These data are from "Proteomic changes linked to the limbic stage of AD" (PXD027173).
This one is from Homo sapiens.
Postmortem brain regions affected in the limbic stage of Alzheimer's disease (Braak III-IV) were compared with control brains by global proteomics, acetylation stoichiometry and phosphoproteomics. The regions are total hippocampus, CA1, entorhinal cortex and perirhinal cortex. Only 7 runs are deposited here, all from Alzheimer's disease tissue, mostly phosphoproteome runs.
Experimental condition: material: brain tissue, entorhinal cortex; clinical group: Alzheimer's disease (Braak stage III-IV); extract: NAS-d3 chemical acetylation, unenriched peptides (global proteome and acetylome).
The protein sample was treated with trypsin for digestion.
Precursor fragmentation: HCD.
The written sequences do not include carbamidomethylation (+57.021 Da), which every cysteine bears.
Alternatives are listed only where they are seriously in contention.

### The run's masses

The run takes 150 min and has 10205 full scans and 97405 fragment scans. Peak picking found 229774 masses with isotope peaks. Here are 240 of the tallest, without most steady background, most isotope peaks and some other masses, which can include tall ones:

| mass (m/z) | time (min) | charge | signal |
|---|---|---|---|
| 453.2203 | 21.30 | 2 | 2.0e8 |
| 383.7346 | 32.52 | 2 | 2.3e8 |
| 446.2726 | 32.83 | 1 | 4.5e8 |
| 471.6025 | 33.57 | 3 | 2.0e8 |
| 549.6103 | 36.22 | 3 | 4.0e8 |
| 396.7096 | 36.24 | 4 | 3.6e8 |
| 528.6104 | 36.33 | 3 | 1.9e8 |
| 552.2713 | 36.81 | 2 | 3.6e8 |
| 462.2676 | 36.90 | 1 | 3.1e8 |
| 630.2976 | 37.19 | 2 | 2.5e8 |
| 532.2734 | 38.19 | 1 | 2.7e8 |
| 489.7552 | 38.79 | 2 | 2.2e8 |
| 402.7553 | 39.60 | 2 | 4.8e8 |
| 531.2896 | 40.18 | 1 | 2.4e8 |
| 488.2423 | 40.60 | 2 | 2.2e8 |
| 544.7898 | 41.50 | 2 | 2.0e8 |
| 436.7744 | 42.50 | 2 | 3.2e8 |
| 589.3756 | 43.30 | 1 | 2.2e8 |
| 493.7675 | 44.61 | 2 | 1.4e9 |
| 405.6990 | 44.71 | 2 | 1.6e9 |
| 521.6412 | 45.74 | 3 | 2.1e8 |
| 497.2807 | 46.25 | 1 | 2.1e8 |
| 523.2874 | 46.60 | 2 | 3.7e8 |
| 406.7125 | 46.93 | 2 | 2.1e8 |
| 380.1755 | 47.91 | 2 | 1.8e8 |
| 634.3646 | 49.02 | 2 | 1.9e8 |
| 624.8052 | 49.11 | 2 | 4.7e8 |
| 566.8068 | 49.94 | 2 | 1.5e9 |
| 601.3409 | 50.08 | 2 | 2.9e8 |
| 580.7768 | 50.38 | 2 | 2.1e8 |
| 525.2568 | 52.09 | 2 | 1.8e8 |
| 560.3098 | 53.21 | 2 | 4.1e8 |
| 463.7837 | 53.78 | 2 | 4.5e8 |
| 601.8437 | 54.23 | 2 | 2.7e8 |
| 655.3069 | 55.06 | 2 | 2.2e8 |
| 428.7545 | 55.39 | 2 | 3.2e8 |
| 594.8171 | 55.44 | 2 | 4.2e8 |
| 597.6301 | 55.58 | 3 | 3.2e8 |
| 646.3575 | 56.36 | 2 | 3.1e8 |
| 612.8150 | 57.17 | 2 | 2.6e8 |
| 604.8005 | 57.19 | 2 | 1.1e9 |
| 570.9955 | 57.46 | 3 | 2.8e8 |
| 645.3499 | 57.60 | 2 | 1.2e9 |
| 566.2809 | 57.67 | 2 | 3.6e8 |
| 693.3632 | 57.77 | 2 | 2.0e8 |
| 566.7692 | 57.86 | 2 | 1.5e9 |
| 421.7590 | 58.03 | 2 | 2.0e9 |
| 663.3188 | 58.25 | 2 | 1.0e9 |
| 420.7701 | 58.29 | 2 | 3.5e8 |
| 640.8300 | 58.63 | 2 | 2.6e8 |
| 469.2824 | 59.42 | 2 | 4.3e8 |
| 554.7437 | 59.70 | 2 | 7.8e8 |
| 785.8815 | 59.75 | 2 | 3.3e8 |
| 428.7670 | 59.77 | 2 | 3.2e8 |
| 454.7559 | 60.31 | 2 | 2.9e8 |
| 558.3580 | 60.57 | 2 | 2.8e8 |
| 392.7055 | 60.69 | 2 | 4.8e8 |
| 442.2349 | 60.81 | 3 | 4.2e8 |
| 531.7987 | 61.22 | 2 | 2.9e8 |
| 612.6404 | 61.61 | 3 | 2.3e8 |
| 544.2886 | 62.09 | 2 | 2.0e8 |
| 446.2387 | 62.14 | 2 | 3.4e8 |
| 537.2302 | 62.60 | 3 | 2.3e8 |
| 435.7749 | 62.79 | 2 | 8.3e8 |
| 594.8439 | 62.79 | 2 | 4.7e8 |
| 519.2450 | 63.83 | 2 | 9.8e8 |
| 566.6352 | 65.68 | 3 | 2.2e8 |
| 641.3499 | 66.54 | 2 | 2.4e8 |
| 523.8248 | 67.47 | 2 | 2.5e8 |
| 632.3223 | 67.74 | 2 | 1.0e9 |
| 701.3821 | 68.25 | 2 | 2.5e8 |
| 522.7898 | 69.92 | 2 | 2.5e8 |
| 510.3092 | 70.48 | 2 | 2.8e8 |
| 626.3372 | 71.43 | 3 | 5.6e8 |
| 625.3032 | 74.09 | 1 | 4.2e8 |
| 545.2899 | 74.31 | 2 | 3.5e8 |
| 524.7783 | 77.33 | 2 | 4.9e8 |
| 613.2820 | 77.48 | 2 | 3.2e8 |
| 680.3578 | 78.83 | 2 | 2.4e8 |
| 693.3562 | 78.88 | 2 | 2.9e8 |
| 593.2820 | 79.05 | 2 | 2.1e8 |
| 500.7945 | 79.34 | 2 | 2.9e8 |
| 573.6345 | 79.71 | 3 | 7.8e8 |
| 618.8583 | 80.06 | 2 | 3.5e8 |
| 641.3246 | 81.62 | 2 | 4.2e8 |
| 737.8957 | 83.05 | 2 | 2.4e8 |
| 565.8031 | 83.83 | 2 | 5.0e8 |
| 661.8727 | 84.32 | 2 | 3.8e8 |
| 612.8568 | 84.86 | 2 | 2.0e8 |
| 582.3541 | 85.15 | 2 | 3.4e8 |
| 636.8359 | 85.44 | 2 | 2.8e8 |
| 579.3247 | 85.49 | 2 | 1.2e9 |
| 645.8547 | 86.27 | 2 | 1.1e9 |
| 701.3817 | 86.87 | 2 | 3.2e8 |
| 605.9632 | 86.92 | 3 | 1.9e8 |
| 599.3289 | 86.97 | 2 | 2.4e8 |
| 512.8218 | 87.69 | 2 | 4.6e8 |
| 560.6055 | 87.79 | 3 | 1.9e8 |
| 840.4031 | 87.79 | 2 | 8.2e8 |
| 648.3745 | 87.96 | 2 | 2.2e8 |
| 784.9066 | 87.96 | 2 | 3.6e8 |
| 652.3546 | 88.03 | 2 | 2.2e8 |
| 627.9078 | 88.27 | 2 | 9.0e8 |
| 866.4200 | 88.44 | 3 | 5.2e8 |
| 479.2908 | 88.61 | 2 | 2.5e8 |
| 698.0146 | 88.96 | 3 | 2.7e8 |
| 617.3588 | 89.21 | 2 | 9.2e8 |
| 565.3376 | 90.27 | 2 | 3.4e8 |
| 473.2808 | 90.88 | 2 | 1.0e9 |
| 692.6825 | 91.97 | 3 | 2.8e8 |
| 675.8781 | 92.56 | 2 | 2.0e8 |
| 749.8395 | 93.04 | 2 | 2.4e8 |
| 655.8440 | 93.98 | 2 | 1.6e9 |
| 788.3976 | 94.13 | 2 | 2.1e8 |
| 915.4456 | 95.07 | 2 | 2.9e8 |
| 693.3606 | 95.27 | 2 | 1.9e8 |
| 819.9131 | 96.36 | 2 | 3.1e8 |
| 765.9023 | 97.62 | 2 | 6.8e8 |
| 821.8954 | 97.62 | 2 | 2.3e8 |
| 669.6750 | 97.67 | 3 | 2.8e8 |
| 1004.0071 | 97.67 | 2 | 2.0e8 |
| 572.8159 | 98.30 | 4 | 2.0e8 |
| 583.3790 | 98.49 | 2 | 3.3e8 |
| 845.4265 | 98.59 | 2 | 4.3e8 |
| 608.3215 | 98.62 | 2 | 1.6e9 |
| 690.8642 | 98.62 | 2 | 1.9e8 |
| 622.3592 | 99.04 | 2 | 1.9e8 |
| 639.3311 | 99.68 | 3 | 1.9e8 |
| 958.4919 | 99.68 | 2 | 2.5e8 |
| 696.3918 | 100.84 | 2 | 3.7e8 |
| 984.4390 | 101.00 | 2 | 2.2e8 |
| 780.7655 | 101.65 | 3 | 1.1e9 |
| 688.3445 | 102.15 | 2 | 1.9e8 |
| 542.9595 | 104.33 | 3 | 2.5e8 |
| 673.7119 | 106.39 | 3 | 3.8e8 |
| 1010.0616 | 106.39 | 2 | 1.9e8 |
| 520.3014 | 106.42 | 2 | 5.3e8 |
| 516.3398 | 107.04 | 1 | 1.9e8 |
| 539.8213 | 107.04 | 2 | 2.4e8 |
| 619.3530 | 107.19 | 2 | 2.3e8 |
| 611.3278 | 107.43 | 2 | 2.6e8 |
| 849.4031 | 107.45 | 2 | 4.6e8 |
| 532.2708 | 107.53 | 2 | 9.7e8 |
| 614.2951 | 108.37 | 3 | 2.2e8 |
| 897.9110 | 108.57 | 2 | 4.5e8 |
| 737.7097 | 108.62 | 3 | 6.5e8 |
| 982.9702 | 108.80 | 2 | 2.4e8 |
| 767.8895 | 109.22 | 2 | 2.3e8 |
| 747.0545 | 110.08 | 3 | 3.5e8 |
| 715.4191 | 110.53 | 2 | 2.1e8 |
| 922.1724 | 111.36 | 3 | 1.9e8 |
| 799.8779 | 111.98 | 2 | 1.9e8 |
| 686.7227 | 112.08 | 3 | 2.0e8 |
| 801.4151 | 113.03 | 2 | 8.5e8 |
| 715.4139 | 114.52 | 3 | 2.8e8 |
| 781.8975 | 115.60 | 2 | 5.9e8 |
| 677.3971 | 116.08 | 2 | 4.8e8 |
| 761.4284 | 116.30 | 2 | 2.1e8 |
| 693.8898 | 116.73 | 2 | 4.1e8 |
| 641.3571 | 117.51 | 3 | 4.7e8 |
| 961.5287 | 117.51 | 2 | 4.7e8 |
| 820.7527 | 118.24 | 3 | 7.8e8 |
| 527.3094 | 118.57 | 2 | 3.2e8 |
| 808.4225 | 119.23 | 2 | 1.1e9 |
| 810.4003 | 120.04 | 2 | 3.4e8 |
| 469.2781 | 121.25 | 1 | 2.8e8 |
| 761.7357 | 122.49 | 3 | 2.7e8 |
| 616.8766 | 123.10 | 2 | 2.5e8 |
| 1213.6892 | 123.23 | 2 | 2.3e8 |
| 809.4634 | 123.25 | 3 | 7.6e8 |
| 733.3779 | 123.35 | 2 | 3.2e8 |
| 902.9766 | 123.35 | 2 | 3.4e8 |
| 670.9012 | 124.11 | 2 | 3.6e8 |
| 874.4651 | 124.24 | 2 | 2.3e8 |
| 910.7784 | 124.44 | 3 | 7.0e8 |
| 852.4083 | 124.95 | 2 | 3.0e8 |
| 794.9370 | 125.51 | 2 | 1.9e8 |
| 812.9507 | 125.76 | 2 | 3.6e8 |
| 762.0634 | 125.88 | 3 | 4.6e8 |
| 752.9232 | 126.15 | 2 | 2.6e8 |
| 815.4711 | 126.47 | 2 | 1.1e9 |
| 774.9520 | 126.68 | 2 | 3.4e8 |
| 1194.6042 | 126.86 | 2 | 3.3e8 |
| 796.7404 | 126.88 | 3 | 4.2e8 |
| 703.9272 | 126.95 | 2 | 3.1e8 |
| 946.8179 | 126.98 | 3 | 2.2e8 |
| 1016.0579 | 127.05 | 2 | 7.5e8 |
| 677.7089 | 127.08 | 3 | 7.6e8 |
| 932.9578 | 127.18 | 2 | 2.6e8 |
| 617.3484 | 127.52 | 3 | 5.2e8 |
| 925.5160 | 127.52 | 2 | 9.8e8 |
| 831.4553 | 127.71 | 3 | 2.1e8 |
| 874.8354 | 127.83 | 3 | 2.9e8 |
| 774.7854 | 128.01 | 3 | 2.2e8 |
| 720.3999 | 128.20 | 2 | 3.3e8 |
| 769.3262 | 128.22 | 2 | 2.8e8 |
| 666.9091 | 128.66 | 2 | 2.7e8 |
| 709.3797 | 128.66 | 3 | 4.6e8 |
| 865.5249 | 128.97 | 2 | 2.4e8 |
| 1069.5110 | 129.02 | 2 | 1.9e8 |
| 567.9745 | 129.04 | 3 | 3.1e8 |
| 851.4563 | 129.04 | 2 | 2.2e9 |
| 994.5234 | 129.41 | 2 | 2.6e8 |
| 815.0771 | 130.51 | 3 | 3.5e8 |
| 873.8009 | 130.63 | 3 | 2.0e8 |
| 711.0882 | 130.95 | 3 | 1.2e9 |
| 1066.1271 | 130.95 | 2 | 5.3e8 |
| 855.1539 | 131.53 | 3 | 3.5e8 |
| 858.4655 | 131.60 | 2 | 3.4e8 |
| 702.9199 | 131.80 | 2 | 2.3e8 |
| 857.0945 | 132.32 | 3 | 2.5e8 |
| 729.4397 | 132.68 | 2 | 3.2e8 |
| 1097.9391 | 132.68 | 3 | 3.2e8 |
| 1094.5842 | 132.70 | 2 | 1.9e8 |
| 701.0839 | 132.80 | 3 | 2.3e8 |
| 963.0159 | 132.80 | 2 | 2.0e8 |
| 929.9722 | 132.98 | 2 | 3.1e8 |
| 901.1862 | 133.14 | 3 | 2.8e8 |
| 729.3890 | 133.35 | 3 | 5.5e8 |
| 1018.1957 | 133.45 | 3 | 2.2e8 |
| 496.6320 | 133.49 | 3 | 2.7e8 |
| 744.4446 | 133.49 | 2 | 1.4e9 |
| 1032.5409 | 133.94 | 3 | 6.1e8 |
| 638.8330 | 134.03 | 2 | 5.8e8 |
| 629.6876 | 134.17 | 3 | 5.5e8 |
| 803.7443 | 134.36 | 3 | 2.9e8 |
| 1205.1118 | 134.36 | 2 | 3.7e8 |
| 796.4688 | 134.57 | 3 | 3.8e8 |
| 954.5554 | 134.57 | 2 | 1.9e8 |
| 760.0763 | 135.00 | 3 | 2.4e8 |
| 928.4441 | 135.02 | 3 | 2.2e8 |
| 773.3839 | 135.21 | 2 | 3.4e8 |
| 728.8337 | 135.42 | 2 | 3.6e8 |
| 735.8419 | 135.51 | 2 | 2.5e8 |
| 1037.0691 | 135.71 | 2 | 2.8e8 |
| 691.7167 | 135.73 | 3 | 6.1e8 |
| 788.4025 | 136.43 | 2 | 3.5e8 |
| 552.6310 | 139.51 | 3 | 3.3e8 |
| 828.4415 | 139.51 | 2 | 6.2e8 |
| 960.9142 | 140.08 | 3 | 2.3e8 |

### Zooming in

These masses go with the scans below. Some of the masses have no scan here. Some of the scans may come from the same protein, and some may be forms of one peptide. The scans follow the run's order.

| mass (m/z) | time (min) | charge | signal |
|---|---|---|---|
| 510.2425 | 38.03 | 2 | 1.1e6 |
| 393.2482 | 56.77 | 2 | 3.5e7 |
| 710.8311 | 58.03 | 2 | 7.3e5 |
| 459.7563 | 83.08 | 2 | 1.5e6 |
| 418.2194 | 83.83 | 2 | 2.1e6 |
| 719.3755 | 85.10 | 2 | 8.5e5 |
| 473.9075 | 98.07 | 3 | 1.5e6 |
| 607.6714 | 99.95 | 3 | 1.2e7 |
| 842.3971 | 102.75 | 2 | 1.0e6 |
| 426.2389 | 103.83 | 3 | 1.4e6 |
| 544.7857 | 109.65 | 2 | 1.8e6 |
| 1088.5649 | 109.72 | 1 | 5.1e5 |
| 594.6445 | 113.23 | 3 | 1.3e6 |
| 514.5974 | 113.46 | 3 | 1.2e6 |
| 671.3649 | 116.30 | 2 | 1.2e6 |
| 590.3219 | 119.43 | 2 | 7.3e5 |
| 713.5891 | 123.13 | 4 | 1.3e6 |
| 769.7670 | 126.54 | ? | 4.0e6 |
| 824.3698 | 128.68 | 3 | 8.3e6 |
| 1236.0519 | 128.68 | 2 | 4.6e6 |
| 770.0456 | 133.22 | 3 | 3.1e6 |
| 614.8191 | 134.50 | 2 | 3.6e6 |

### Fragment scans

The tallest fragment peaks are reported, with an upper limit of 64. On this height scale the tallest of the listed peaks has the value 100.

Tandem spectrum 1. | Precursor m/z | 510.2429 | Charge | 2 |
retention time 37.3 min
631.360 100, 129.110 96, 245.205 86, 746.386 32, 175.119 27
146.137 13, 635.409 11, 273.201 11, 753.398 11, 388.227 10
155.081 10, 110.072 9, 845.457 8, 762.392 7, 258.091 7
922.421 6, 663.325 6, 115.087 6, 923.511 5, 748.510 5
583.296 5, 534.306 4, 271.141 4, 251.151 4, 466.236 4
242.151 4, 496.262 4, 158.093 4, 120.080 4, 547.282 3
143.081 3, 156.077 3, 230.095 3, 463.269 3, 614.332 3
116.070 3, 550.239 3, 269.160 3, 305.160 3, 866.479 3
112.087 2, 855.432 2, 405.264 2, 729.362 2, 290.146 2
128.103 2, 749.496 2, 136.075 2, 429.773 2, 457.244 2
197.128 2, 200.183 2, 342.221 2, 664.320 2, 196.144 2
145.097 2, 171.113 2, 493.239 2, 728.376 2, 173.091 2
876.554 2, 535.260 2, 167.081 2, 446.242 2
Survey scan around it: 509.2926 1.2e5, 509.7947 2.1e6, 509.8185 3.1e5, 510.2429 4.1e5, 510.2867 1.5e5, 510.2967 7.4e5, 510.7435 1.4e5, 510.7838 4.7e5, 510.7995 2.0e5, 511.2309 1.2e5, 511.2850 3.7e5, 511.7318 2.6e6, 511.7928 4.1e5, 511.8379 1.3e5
Assigned peaks: [(175.119, "y1"), (762.392, "y6"), (258.091, "b2"), (922.421, "y7"), (663.325, "y5"), (158.093, "y1-NH3"), (230.095, "a2"), (550.239, "y4"), (112.087, "immonium R-NH3")]
What it could be:
  PCVLTNCR, probability 85%
Protein: 4-trimethylaminobutyraldehyde dehydrogenase (ALDH9A1, P49189)

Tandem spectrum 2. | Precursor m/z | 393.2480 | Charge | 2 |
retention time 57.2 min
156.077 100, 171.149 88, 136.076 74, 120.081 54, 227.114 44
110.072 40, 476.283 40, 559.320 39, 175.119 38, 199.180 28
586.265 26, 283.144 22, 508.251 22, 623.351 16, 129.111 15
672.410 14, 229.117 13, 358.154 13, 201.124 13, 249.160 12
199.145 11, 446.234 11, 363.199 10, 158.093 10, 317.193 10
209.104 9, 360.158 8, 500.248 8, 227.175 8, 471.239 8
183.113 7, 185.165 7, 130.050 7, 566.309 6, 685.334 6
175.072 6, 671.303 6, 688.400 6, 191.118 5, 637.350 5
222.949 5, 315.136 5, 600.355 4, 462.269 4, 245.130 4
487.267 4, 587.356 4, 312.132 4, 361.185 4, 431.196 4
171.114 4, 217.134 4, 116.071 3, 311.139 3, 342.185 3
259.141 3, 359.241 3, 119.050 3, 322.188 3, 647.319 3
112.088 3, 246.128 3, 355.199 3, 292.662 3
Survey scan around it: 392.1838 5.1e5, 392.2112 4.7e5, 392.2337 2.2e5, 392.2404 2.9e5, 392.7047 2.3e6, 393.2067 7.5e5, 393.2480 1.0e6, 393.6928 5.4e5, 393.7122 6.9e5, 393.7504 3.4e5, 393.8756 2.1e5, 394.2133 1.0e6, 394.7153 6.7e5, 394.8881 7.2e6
Assigned peaks: [(559.320, "y5"), (175.119, "y1"), (199.180, "a2"), (672.410, "y6"), (446.234, "y4"), (158.093, "y1-NH3"), (317.193, "y3"), (227.175, "b2"), (112.088, "immonium R-NH3")]
What it could be:
  ILLEAAR, probability 75%
  ILIEAAR, probability 5%
Protein: 4-trimethylaminobutyraldehyde dehydrogenase (ALDH9A1, P49189) (or a close relative), if the peptide is right

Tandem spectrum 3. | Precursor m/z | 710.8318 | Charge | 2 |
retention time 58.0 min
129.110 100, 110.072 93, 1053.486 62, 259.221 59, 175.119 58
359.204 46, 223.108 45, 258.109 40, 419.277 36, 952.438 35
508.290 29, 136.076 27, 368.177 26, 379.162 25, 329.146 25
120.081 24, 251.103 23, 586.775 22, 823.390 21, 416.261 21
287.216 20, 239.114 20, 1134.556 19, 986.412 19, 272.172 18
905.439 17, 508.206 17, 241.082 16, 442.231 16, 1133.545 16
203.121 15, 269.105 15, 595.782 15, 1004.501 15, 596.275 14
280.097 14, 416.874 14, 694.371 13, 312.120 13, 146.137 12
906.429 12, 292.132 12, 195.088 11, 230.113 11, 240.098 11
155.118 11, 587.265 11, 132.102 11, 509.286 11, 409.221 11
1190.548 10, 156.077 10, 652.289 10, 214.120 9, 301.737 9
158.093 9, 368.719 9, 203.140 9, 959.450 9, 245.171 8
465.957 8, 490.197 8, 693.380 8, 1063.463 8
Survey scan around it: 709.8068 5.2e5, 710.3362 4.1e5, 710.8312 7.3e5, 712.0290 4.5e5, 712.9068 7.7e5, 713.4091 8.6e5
Assigned peaks: [(110.072, "immonium H"), (1053.486, "y9"), (175.119, "y1"), (952.438, "y8"), (508.290, "y4"), (368.177, "b3"), (120.081, "immonium F"), (586.775, "y10-H2O(2+)"), (823.390, "y7"), (203.121, "a2"), (595.782, "y10(2+)"), (587.265, "y10-NH3(2+)"), (409.221, "y3"), (1190.548, "y10"), (652.289, "y11-H2O(2+)"), (158.093, "y1-NH3")]
What it could be:
  VMHTEAEDVSFR, probability 99%
Protein: Neurexin-3 (NRXN3, Q9Y4C0)

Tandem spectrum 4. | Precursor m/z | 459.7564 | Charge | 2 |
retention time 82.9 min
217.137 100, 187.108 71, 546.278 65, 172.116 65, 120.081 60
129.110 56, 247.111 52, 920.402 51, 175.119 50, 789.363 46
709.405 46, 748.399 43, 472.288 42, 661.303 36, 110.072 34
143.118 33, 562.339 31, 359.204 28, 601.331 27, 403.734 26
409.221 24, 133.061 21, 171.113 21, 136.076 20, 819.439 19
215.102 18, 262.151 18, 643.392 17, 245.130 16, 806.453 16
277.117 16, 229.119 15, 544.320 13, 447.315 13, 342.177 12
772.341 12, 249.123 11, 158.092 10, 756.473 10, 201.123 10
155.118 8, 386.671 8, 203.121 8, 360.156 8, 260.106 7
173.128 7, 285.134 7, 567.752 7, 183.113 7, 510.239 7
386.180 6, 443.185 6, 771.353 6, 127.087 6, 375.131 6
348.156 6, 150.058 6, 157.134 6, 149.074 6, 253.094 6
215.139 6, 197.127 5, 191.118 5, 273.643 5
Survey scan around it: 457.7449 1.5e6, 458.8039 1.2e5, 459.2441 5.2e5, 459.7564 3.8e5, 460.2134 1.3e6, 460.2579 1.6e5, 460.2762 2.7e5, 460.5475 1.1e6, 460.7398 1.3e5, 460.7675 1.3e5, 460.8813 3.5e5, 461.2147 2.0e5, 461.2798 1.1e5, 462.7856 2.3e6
Assigned peaks: [(120.081, "immonium F"), (175.119, "y1"), (748.399, "y6"), (472.288, "y4"), (143.118, "a2"), (359.204, "y3"), (601.331, "y5"), (171.113, "b2"), (819.439, "y7"), (262.151, "y2"), (342.177, "y3-NH3"), (158.092, "y1-NH3"), (348.156, "internal-AFE")]
What it could be:
  VAFELPSR, probability 99%
Protein: Myelin-associated glycoprotein (MAG, P20916)

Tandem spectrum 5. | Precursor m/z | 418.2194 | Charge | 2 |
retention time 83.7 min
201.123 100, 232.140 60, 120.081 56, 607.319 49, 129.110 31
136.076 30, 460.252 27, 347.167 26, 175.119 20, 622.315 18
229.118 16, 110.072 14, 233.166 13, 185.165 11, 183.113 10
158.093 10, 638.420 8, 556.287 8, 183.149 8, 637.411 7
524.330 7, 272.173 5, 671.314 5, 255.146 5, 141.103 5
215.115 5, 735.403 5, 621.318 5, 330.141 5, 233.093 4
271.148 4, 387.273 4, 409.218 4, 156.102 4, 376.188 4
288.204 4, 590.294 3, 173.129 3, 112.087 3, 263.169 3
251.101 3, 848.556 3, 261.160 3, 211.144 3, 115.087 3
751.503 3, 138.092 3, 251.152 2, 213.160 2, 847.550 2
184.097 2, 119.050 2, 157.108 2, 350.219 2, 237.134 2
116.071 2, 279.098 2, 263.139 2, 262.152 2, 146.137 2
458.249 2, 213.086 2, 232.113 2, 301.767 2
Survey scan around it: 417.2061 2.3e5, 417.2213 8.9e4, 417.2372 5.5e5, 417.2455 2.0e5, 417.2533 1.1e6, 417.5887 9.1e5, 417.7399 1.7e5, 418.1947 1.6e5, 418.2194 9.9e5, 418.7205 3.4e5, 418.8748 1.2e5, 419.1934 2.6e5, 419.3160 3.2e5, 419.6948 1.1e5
Assigned peaks: [(201.123, "a2"), (232.140, "y2"), (120.081, "immonium F"), (607.319, "y5"), (460.252, "y4"), (347.167, "y3"), (175.119, "y1"), (229.118, "b2"), (233.166, "internal-LF-CO"), (158.093, "y1-NH3"), (215.115, "y2-NH3"), (330.141, "y3-NH3"), (409.218, "precursor-H2O(2+)"), (376.188, "b3"), (590.294, "y5-NH3"), (112.087, "immonium R-NH3"), (261.160, "internal-LF"), (157.108, "y1-H2O")]
What it could be:
  DLFIDGR, probability 99%
Protein: Neurexin-3 (NRXN3, Q9Y4C0) (or a close relative)

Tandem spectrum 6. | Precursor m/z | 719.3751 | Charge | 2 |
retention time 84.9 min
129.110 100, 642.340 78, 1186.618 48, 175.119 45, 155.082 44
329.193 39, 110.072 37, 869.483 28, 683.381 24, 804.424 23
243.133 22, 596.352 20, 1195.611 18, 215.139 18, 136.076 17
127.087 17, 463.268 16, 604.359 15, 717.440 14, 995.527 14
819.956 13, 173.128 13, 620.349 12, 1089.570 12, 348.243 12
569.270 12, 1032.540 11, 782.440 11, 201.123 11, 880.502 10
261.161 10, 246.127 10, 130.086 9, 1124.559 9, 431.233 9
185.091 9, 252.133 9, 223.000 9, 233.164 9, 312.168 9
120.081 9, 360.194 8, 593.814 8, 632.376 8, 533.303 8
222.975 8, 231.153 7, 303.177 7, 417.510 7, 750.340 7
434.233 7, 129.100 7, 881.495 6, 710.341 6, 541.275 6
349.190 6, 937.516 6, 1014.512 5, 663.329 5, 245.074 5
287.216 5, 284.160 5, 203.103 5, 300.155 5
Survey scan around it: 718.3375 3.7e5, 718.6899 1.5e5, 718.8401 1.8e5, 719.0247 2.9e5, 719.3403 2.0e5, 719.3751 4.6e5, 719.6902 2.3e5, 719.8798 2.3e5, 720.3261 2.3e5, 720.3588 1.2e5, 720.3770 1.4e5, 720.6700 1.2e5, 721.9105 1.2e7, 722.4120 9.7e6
Assigned peaks: [(642.340, "y13(2+)"), (1186.618, "y12"), (175.119, "y1"), (155.082, "b2"), (329.193, "y3"), (869.483, "y9"), (683.381, "y7"), (596.352, "y6"), (136.076, "immonium Y"), (127.087, "a2"), (1089.570, "y11"), (569.270, "b6"), (1032.540, "y10"), (185.091, "internal-SP"), (252.133, "b3"), (312.168, "y3-NH3"), (593.814, "y12(2+)"), (541.275, "a6"), (349.190, "b4"), (284.160, "internal-VSP")]
What it could be:
  PGPPGYSVSPAVPGR, probability 90%
Protein: Hepatic and glial cell adhesion molecule (HEPACAM, Q14CZ8)

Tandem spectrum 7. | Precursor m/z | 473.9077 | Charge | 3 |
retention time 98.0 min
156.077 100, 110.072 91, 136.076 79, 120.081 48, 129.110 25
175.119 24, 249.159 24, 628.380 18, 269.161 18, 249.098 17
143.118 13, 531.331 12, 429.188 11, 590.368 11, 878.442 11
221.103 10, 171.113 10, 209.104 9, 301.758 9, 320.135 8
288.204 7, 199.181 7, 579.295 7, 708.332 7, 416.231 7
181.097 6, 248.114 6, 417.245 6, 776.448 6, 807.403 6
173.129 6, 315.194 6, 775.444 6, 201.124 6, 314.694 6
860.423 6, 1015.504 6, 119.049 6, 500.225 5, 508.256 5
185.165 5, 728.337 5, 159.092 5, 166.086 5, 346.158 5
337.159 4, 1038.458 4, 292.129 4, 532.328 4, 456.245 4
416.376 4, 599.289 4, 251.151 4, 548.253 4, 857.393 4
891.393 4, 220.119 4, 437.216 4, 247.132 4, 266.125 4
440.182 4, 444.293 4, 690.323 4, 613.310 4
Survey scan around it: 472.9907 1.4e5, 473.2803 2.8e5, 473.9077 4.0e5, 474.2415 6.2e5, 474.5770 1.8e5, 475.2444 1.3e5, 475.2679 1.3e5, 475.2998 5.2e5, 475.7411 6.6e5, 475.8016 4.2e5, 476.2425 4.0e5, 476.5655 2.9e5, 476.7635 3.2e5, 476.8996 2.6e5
Assigned peaks: [(156.077, "y1"), (110.072, "immonium H"), (136.076, "immonium Y"), (120.081, "immonium F"), (249.159, "a2"), (269.161, "y2"), (143.118, "internal-AV-CO"), (429.188, "internal-YQH"), (878.442, "y7"), (171.113, "internal-AV"), (209.104, "internal-HA"), (579.295, "y4"), (708.332, "y5"), (416.231, "y3"), (807.403, "y6"), (860.423, "y7-H2O"), (1015.504, "y8"), (500.225, "internal-YQHA"), (508.256, "y8(2+)"), (292.129, "internal-YQ"), (251.151, "y2-H2O"), (437.216, "internal-HAVE"), (266.125, "internal-QH"), (440.182, "internal-EYF"), (690.323, "y5-H2O"), (613.310, "b5")]
What it could be:
  LYQHAVEYFLH, probability 99%
Protein: Vacuolar protein sorting-associated protein 4A (VPS4A, Q9UN37)

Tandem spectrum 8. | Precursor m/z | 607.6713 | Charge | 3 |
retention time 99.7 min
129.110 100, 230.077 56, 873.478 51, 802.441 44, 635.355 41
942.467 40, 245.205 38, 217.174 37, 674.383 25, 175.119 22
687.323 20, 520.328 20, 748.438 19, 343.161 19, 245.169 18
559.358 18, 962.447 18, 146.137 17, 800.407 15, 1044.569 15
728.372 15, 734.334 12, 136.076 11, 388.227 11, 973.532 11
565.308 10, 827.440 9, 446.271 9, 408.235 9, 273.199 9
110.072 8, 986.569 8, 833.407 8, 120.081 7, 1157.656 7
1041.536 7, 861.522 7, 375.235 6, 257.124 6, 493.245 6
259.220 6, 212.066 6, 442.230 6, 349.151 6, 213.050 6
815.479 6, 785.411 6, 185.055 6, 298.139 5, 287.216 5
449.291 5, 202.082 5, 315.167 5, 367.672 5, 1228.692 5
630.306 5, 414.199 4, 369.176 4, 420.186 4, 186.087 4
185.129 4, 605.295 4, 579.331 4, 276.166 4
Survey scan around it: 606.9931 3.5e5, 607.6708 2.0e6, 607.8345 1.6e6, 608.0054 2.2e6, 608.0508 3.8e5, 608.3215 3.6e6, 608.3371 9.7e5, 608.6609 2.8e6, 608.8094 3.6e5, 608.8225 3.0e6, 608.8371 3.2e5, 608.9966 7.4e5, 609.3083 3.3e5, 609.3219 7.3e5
Assigned peaks: nothing assigned
What it could be: unknown

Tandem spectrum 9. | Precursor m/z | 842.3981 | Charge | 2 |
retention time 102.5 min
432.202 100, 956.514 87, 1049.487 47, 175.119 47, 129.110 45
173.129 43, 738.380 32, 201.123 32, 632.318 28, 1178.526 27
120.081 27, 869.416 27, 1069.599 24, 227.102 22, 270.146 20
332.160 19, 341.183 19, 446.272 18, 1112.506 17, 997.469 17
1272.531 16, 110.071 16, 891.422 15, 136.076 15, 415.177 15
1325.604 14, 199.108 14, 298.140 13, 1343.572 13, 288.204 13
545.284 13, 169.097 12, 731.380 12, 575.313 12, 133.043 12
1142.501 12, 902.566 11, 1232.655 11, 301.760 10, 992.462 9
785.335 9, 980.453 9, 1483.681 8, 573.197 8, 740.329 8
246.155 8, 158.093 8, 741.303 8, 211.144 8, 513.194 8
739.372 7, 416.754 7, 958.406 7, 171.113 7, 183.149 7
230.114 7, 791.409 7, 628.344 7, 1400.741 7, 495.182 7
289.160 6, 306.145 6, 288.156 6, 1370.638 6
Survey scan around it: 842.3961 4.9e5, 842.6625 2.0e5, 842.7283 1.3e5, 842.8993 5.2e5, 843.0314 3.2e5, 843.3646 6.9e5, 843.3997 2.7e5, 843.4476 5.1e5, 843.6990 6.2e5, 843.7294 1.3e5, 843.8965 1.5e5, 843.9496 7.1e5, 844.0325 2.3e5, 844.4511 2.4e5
Assigned peaks: [(432.202, "y3"), (1049.487, "y9"), (175.119, "y1"), (173.129, "a2"), (201.123, "b2"), (632.318, "y5"), (1178.526, "y10"), (120.081, "immonium F"), (270.146, "b3-H2O"), (341.183, "b4-H2O"), (891.422, "y7"), (415.177, "y3-NH3"), (1325.604, "y11"), (545.284, "y4"), (731.380, "y6"), (133.043, "immonium C(cam)"), (992.462, "y8"), (1483.681, "y13"), (158.093, "y1-NH3"), (211.144, "internal-IP"), (183.149, "internal-IP-CO"), (306.145, "internal-SAF"), (288.156, "b3")]
What it could be:
  SISAFEGTCVSIPCR, probability 99%
Protein: Myelin-associated glycoprotein (MAG, P20916)

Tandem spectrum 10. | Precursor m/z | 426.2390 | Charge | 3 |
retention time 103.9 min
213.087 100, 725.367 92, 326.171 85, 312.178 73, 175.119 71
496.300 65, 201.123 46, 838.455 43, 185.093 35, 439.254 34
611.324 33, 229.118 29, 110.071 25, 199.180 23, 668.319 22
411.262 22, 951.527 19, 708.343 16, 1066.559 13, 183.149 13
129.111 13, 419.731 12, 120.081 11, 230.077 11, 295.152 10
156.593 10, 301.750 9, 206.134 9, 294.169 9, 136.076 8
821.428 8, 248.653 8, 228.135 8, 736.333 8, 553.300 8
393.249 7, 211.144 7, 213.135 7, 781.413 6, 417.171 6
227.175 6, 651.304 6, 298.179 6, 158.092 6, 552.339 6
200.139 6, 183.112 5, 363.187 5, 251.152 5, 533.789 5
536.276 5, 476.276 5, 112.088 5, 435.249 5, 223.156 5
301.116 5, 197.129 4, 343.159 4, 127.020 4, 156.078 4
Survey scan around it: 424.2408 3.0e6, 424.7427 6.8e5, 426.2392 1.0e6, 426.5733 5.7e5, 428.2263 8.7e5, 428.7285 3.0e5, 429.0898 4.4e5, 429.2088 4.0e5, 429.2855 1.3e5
Assigned peaks: [(213.087, "internal-PD"), (725.367, "y6"), (326.171, "b3"), (312.178, "y2"), (175.119, "y1"), (496.300, "y4"), (201.123, "internal-DL-CO"), (838.455, "y7"), (185.093, "internal-PD-CO"), (439.254, "b4"), (611.324, "y5"), (229.118, "internal-DL"), (110.071, "immonium H"), (199.180, "internal-LI-CO"), (411.262, "a4"), (951.527, "y8"), (708.343, "y6-NH3"), (1066.559, "y9"), (183.149, "a2"), (419.731, "y7(2+)"), (230.077, "internal-ND"), (295.152, "y2-NH3"), (156.593, "y2(2+)"), (294.169, "y2-H2O"), (821.428, "y7-NH3"), (248.653, "y4(2+)"), (228.135, "internal-IN"), (553.300, "internal-PDLIN"), (211.144, "b2"), (213.135, "y3(2+)"), (781.413, "b7"), (227.175, "internal-LI"), (298.179, "a3"), (158.092, "y1-NH3"), (552.339, "b5"), (200.139, "internal-IN-CO"), (363.187, "y6(2+)"), (251.152, "internal-LH"), (533.789, "y9(2+)"), (476.276, "y8(2+)"), (112.088, "immonium R-NH3"), (223.156, "internal-LH-CO"), (301.116, "internal-NDA"), (343.159, "internal-IND")]
What it could be:
  LPDLINDALHR, probability 99%
Protein: Neurexin-3 (NRXN3, Q9Y4C0)

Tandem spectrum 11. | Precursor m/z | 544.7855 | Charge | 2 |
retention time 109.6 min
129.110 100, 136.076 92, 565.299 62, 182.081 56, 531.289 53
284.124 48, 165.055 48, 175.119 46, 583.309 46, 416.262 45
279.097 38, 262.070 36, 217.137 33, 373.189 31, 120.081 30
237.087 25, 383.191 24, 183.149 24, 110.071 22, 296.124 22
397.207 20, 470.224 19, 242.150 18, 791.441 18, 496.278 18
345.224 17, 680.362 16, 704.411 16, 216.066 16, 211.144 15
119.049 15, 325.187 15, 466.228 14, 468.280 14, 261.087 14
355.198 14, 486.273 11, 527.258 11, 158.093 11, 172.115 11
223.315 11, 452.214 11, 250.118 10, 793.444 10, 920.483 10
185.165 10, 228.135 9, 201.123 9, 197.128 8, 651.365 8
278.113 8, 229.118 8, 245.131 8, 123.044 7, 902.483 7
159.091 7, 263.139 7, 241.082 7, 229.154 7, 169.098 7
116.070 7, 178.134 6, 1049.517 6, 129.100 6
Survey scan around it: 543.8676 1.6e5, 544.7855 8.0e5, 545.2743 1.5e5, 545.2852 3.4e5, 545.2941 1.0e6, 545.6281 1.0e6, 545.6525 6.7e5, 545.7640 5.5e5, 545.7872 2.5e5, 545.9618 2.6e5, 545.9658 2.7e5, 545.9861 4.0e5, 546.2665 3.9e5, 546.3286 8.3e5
Assigned peaks: [(136.076, "immonium Y"), (565.299, "b6-H2O"), (182.081, "y1"), (284.124, "internal-PAD"), (583.309, "b6"), (279.097, "y2-NH3"), (383.191, "internal-PADV"), (183.149, "a2"), (296.124, "y2"), (397.207, "b4"), (470.224, "internal-PADVS"), (496.278, "b5"), (680.362, "b7"), (211.144, "b2"), (325.187, "internal-PIN"), (468.280, "a5"), (793.444, "b8"), (278.113, "y2-H2O")]
What it could be:
  LPADVSPINY, probability 99%
Protein: Puromycin-sensitive aminopeptidase (NPEPPS, P55786)

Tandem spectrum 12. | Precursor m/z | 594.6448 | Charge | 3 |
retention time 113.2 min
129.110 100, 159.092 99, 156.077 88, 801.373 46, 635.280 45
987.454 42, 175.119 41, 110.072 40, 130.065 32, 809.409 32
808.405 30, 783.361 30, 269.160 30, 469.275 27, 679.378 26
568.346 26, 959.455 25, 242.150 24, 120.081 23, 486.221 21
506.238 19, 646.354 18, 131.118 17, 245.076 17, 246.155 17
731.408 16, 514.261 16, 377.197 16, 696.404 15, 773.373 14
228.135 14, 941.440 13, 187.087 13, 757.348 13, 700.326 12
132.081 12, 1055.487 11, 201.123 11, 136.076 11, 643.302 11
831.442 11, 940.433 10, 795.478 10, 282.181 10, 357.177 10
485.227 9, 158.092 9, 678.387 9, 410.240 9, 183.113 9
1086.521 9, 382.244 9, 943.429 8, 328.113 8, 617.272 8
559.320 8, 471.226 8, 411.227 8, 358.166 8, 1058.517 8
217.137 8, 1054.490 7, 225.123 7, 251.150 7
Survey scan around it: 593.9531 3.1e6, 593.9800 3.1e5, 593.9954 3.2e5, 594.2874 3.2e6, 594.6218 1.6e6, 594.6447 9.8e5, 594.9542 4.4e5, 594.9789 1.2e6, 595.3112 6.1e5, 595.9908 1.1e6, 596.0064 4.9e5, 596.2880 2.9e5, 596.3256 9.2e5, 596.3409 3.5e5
Assigned peaks: [(159.092, "immonium W"), (156.077, "y1"), (801.373, "b7"), (987.454, "b8"), (110.072, "immonium H"), (783.361, "b7-H2O"), (269.160, "y2"), (469.275, "y4"), (679.378, "y6-NH3"), (568.346, "y5"), (959.455, "a8"), (245.076, "internal-ED"), (514.261, "b4"), (696.404, "y6"), (773.373, "a7"), (228.135, "internal-VQ"), (700.326, "b6"), (201.123, "internal-SL"), (643.302, "b5"), (795.478, "y7"), (485.227, "b8-H2O(2+)"), (678.387, "y6-H2O"), (183.113, "internal-SL-H2O"), (1086.521, "b9"), (382.244, "y3"), (251.150, "y2-H2O")]
What it could be:
  LREDEGTWVQVSLLH, probability 99%
Protein: Myelin-associated glycoprotein (MAG, P20916)

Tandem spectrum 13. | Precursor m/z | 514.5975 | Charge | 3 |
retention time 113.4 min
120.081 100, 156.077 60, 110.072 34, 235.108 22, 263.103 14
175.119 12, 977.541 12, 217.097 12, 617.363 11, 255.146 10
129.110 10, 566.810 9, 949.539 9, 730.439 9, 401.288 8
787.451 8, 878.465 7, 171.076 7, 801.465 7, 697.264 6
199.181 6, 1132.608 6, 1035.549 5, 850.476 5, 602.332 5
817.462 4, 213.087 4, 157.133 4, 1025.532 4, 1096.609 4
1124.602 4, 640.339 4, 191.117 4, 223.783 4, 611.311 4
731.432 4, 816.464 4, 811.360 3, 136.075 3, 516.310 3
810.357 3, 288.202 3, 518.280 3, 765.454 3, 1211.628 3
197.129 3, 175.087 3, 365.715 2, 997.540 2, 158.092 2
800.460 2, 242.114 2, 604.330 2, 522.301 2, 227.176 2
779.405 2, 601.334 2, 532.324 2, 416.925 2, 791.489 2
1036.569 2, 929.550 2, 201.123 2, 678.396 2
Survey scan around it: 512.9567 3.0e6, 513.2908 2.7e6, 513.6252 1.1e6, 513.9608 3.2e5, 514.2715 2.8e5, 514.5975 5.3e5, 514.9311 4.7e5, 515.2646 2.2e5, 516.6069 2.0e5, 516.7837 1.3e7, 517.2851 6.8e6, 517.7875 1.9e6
Assigned peaks: [(120.081, "immonium F"), (156.077, "y1"), (110.072, "immonium H"), (235.108, "a2"), (263.103, "b2"), (255.146, "y2"), (566.810, "y10(2+)"), (1132.608, "y10"), (1035.549, "y9"), (213.087, "internal-PD"), (640.339, "y11(2+)"), (611.311, "internal-PDELR"), (518.280, "y9(2+)"), (522.301, "y5"), (791.489, "y7"), (678.396, "y6")]
What it could be:
  FDFPDELRPAVVH, probability 99%
Protein: Myelin-associated glycoprotein (MAG, P20916)

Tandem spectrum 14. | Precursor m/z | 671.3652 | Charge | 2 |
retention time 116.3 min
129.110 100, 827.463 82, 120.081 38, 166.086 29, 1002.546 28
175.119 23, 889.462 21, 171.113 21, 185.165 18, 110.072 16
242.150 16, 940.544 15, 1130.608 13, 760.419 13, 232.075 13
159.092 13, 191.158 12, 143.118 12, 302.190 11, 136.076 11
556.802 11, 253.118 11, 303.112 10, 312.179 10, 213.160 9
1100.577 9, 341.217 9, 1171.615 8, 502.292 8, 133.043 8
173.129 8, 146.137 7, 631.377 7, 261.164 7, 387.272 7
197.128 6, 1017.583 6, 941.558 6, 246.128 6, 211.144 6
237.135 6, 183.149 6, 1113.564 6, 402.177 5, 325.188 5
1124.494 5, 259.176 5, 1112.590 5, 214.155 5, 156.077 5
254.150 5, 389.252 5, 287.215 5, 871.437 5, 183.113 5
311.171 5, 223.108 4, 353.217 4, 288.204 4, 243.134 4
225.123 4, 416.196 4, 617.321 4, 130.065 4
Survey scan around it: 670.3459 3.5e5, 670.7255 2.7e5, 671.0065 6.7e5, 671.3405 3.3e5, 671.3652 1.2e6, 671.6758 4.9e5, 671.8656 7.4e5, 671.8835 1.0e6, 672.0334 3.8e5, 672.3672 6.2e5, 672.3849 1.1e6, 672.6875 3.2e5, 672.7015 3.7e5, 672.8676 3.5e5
Assigned peaks: [(827.463, "y7"), (175.119, "y1"), (171.113, "b2"), (242.150, "b3"), (940.544, "y8"), (143.118, "a2"), (303.112, "internal-AAC"), (1100.577, "y9"), (1171.615, "y10"), (133.043, "immonium C(cam)"), (387.272, "y3"), (402.177, "b4"), (214.155, "a3"), (288.204, "y2"), (416.196, "internal-AACL"), (617.321, "y5")]
What it could be:
  VAACLPIDDVLR, probability 99%
Protein: Protein cereblon (CRBN, Q96SW2)
Probably co-isolated: VLQLEEELTLR (2+), giving b2 213.160, b3 341.217, y3 389.252, y5 631.377, y6 760.419, y7 889.462, y8 1002.546, y9 1130.608

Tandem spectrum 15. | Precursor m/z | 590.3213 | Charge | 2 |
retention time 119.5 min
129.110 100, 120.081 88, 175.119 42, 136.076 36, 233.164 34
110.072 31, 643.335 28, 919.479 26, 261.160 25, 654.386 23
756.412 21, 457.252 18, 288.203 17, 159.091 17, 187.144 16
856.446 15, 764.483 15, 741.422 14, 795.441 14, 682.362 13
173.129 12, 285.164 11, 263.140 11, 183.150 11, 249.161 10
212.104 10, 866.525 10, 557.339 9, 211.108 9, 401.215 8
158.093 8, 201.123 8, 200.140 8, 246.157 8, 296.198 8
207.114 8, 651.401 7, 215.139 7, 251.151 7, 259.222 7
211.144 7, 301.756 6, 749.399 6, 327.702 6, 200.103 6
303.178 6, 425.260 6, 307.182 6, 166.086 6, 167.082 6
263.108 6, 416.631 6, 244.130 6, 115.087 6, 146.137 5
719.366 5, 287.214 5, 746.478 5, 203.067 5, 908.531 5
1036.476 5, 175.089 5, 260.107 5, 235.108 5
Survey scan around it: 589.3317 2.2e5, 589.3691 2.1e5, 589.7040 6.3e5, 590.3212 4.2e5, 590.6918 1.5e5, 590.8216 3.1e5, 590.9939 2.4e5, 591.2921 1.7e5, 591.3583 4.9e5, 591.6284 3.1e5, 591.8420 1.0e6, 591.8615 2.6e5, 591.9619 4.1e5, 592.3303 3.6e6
Assigned peaks: [(120.081, "immonium F"), (175.119, "y1"), (136.076, "immonium Y"), (233.164, "a2"), (643.335, "y5"), (919.479, "y7"), (261.160, "b2"), (756.412, "y6"), (457.252, "y4"), (159.091, "immonium W"), (158.093, "y1-NH3"), (246.157, "y2")]
What it could be:
  FLYIWPNAR, probability 99%
Protein: Methylcrotonoyl-CoA carboxylase beta chain, mitochondrial (MCCC2, Q9HCC0)

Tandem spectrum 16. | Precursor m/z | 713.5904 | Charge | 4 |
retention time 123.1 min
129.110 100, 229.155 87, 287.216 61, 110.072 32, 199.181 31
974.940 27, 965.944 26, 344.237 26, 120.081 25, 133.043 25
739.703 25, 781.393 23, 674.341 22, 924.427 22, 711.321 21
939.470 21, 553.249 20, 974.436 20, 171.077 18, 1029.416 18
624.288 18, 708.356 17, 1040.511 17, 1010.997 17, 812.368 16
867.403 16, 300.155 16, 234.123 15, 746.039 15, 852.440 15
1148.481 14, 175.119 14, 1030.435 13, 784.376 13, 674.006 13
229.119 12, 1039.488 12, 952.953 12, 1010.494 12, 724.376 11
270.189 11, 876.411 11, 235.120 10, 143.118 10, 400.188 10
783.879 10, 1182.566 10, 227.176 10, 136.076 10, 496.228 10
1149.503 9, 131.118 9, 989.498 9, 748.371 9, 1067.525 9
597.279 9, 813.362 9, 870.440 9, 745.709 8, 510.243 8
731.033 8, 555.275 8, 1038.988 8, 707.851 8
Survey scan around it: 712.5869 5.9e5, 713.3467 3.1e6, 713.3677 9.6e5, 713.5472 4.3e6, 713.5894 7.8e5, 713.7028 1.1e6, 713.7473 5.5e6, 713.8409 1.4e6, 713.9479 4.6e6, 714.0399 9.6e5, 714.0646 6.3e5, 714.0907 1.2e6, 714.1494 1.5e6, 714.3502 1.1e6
Assigned peaks: [(110.072, "immonium H"), (199.181, "a2"), (974.940, "y17(2+) isotope"), (120.081, "immonium F"), (974.436, "y17(2+)"), (852.440, "b15(2+)"), (1148.481, "y10"), (175.119, "y1"), (227.176, "b2"), (136.076, "immonium Y")]
What it could be:
  IINFDTSLPTSHTYLGADMEEFHGR, probability 45%
Protein: Protein cereblon (CRBN, Q96SW2), if the peptide is right

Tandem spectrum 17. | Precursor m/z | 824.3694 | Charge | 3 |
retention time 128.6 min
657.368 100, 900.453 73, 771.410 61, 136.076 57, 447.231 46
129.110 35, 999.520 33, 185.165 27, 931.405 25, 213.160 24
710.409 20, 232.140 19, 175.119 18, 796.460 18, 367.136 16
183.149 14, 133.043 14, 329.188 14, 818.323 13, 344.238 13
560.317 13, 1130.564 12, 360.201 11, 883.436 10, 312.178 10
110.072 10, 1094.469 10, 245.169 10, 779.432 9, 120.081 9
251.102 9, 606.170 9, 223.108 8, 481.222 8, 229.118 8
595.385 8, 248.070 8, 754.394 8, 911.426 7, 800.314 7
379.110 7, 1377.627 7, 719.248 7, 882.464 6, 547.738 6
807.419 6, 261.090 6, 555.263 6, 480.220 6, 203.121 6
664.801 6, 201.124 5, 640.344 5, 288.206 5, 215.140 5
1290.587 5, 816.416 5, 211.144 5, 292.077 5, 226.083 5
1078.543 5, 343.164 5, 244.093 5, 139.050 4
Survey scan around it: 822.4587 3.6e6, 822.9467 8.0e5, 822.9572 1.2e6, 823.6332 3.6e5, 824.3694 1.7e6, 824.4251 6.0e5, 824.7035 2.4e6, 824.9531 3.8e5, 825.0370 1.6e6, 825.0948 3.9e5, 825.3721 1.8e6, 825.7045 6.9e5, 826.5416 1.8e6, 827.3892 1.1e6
Assigned peaks: [(657.368, "y6"), (900.453, "y8"), (771.410, "y7"), (136.076, "immonium Y"), (447.231, "y4"), (999.520, "y9"), (185.165, "a2"), (931.405, "b8"), (213.160, "b2"), (232.140, "y2"), (175.119, "y1"), (183.149, "internal-PI-CO"), (133.043, "immonium C(cam)"), (329.188, "y6(2+)"), (818.323, "b7"), (560.317, "y5"), (1130.564, "y10"), (360.201, "y3"), (1094.469, "b9"), (251.102, "internal-YS"), (223.108, "internal-YS-CO"), (229.118, "internal-DL"), (248.070, "internal-SC"), (800.314, "b7-H2O"), (379.110, "internal-SCM"), (1377.627, "y12"), (261.090, "internal-ME"), (201.124, "internal-IS"), (640.344, "y6-NH3"), (1290.587, "y11"), (211.144, "internal-PI"), (292.077, "internal-CM"), (226.083, "internal-EN-H2O"), (244.093, "internal-EN")]
What it could be:
  VLMEDDDLYSCMVENPISQGR, probability 99%
Protein: Hepatic and glial cell adhesion molecule (HEPACAM, Q14CZ8)

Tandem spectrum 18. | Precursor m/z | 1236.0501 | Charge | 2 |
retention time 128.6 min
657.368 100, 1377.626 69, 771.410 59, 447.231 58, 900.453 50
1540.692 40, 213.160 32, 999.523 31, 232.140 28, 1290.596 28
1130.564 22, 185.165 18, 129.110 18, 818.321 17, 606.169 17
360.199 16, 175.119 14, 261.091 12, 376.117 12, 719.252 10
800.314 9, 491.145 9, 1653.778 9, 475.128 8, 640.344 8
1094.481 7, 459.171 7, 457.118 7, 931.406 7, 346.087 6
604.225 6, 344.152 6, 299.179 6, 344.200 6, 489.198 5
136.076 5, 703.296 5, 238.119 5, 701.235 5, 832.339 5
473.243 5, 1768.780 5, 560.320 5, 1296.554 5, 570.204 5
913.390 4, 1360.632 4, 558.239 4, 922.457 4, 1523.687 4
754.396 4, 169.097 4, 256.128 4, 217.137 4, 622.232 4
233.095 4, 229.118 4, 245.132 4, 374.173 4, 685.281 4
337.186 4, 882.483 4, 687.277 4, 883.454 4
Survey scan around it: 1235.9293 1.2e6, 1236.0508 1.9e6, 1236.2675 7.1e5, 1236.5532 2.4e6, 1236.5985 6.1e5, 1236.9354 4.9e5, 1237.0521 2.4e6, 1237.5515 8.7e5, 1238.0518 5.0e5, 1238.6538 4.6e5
Same neutral mass as scan 17, in a different charge state and at about the same time. The peaks in common include scan 17's y5, y6, y7, y8, y9, y10, y11 and y12.
Assigned peaks: [(657.368, "y6"), (1377.626, "y12"), (771.410, "y7"), (447.231, "y4"), (900.453, "y8"), (1540.692, "y13"), (213.160, "b2"), (999.523, "y9"), (232.140, "y2"), (1290.596, "y11"), (1130.564, "y10"), (185.165, "a2"), (818.321, "b7"), (360.199, "y3"), (175.119, "y1"), (261.091, "internal-ME"), (376.117, "internal-MED"), (800.314, "b7-H2O"), (491.145, "internal-MEDD"), (1653.778, "y14"), (475.128, "internal-EDDD"), (640.344, "y6-NH3"), (1094.481, "b9"), (459.171, "internal-DDDL"), (931.406, "b8"), (346.087, "internal-DDD"), (344.200, "b3"), (489.198, "internal-LMED"), (136.076, "immonium Y"), (703.296, "b6"), (473.243, "b4"), (560.320, "y5"), (913.390, "b8-H2O"), (217.137, "internal-LM-CO"), (233.095, "internal-ME-CO"), (229.118, "internal-DL"), (245.132, "internal-LM"), (374.173, "internal-LME"), (685.281, "b6-H2O")]
What it could be:
  VLMEDDDLYSCMVENPISQGR, probability 99%
Protein: Hepatic and glial cell adhesion molecule (HEPACAM, Q14CZ8)

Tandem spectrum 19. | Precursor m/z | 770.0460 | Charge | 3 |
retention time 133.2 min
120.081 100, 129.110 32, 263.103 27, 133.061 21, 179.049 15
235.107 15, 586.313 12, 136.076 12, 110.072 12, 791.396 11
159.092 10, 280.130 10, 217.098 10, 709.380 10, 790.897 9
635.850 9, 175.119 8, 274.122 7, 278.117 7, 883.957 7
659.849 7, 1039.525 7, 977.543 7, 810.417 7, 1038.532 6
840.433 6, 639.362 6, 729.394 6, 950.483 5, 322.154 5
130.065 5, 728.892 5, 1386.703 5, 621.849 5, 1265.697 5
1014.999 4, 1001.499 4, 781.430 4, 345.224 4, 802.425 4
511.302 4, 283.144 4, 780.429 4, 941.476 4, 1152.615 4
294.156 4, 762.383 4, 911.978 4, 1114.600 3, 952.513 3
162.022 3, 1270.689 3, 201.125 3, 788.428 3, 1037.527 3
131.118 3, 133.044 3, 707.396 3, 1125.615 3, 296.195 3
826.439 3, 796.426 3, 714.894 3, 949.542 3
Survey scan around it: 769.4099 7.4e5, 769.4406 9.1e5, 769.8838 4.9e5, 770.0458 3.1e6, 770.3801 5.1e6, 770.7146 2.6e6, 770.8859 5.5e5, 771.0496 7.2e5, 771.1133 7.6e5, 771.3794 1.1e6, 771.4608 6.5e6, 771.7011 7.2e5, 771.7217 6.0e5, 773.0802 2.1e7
Assigned peaks: [(120.081, "immonium F"), (263.103, "b2"), (133.061, "y1"), (235.107, "a2"), (136.076, "immonium Y"), (110.072, "immonium H"), (791.396, "b14(2+) isotope"), (159.092, "immonium W"), (280.130, "y2"), (790.897, "b14(2+)"), (840.433, "b15(2+)"), (1386.703, "b12"), (1014.999, "b17(2+)"), (941.476, "y16-NH3(2+)"), (294.156, "internal-VHG"), (762.383, "b13(2+)")]
What it could be:
  FDFPDELRPAVVHGVWYFN, probability 85%
Protein: Myelin-associated glycoprotein (MAG, P20916)

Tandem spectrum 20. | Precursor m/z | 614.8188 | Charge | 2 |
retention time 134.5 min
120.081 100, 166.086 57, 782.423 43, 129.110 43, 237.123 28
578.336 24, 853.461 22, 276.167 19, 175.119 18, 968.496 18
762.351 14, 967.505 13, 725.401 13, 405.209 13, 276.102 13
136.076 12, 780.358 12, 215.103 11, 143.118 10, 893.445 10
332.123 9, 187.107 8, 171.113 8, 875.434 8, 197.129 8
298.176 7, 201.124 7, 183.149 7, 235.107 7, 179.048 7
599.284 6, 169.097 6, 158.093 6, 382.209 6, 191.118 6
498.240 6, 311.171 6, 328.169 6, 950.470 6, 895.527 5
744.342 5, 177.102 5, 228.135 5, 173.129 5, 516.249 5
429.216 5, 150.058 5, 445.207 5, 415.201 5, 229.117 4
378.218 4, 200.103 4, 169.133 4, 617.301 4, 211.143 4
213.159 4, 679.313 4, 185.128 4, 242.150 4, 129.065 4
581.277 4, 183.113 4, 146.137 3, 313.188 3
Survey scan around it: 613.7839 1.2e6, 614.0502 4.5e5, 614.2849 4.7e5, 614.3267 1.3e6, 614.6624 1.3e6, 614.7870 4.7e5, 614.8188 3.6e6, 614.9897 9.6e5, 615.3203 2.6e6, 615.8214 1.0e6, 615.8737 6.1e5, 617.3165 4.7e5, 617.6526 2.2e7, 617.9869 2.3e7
Assigned peaks: [(120.081, "immonium F"), (166.086, "y1"), (237.123, "y2"), (762.351, "b7-H2O"), (136.076, "immonium Y"), (780.358, "b7"), (893.445, "b8"), (171.113, "a2"), (875.434, "b8-H2O"), (197.129, "internal-PV"), (298.176, "b3"), (599.284, "b6-H2O"), (498.240, "b5-H2O"), (328.169, "internal-PVM"), (516.249, "b5"), (429.216, "b4"), (415.201, "internal-PVMS"), (169.133, "internal-PV-CO"), (617.301, "b6"), (213.159, "internal-LV"), (679.313, "internal-PVMSTY")]
What it could be:
  TPVMSTYLVAF, probability 99%
Protein: Puromycin-sensitive aminopeptidase (NPEPPS, P55786)

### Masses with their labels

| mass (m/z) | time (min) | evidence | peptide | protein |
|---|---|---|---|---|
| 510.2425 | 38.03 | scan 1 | PCVLTNCR | ALDH9A1 |
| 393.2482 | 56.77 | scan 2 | ILLEAAR (uncertain) | ALDH9A1 (or a close relative), if the peptide is right |
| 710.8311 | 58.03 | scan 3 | VMHTEAEDVSFR | NRXN3 |
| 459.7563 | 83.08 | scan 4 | VAFELPSR | MAG |
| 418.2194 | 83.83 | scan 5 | DLFIDGR | NRXN3 (or a close relative) |
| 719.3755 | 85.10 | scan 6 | PGPPGYSVSPAVPGR | HEPACAM |
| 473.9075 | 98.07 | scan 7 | LYQHAVEYFLH | VPS4A |
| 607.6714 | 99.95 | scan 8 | unknown | - |
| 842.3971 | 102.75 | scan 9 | SISAFEGTCVSIPCR | MAG |
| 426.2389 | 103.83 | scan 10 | LPDLINDALHR | NRXN3 |
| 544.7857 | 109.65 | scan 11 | LPADVSPINY | NPEPPS |
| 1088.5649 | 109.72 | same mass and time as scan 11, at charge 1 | LPADVSPINY | NPEPPS |
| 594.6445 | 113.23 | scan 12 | LREDEGTWVQVSLLH | MAG |
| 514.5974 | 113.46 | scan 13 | FDFPDELRPAVVH | MAG |
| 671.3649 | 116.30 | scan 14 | VAACLPIDDVLR | CRBN |
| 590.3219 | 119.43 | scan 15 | FLYIWPNAR | MCCC2 |
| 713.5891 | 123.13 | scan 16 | IINFDTSLPTSHTYLGADMEEFHGR (only a guess) | CRBN, if the peptide is right |
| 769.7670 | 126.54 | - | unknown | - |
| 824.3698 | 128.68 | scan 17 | VLMEDDDLYSCMVENPISQGR | HEPACAM |
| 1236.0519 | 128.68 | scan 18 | VLMEDDDLYSCMVENPISQGR | HEPACAM |
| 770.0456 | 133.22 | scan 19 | FDFPDELRPAVVHGVWYFN | MAG |
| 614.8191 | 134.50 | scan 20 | TPVMSTYLVAF | NPEPPS |

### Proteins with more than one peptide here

- Scans 3, 5 and 10: 3 peptides of Neurexin-3 (NRXN3, Q9Y4C0). These scans cover residues 613-619, 701-712 and 1028-1038 of its 1643 residues. 1 of the peptides could also come from a close relative.
- Scans 4, 9, 12, 13 and 19: 5 peptides of Myelin-associated glycoprotein (MAG, P20916). These scans cover residues 29-62, 189-203 and 442-449 of its 626 residues.
- Scans 6, 17 and 18: 2 peptides of Hepatic and glial cell adhesion molecule (HEPACAM, Q14CZ8). These scans cover residues 207-227 and 335-349 of its 416 residues.
- Scans 11 and 20: 2 peptides of Puromycin-sensitive aminopeptidase (NPEPPS, P55786). These scans cover residues 54-63 and 238-248 of its 919 residues.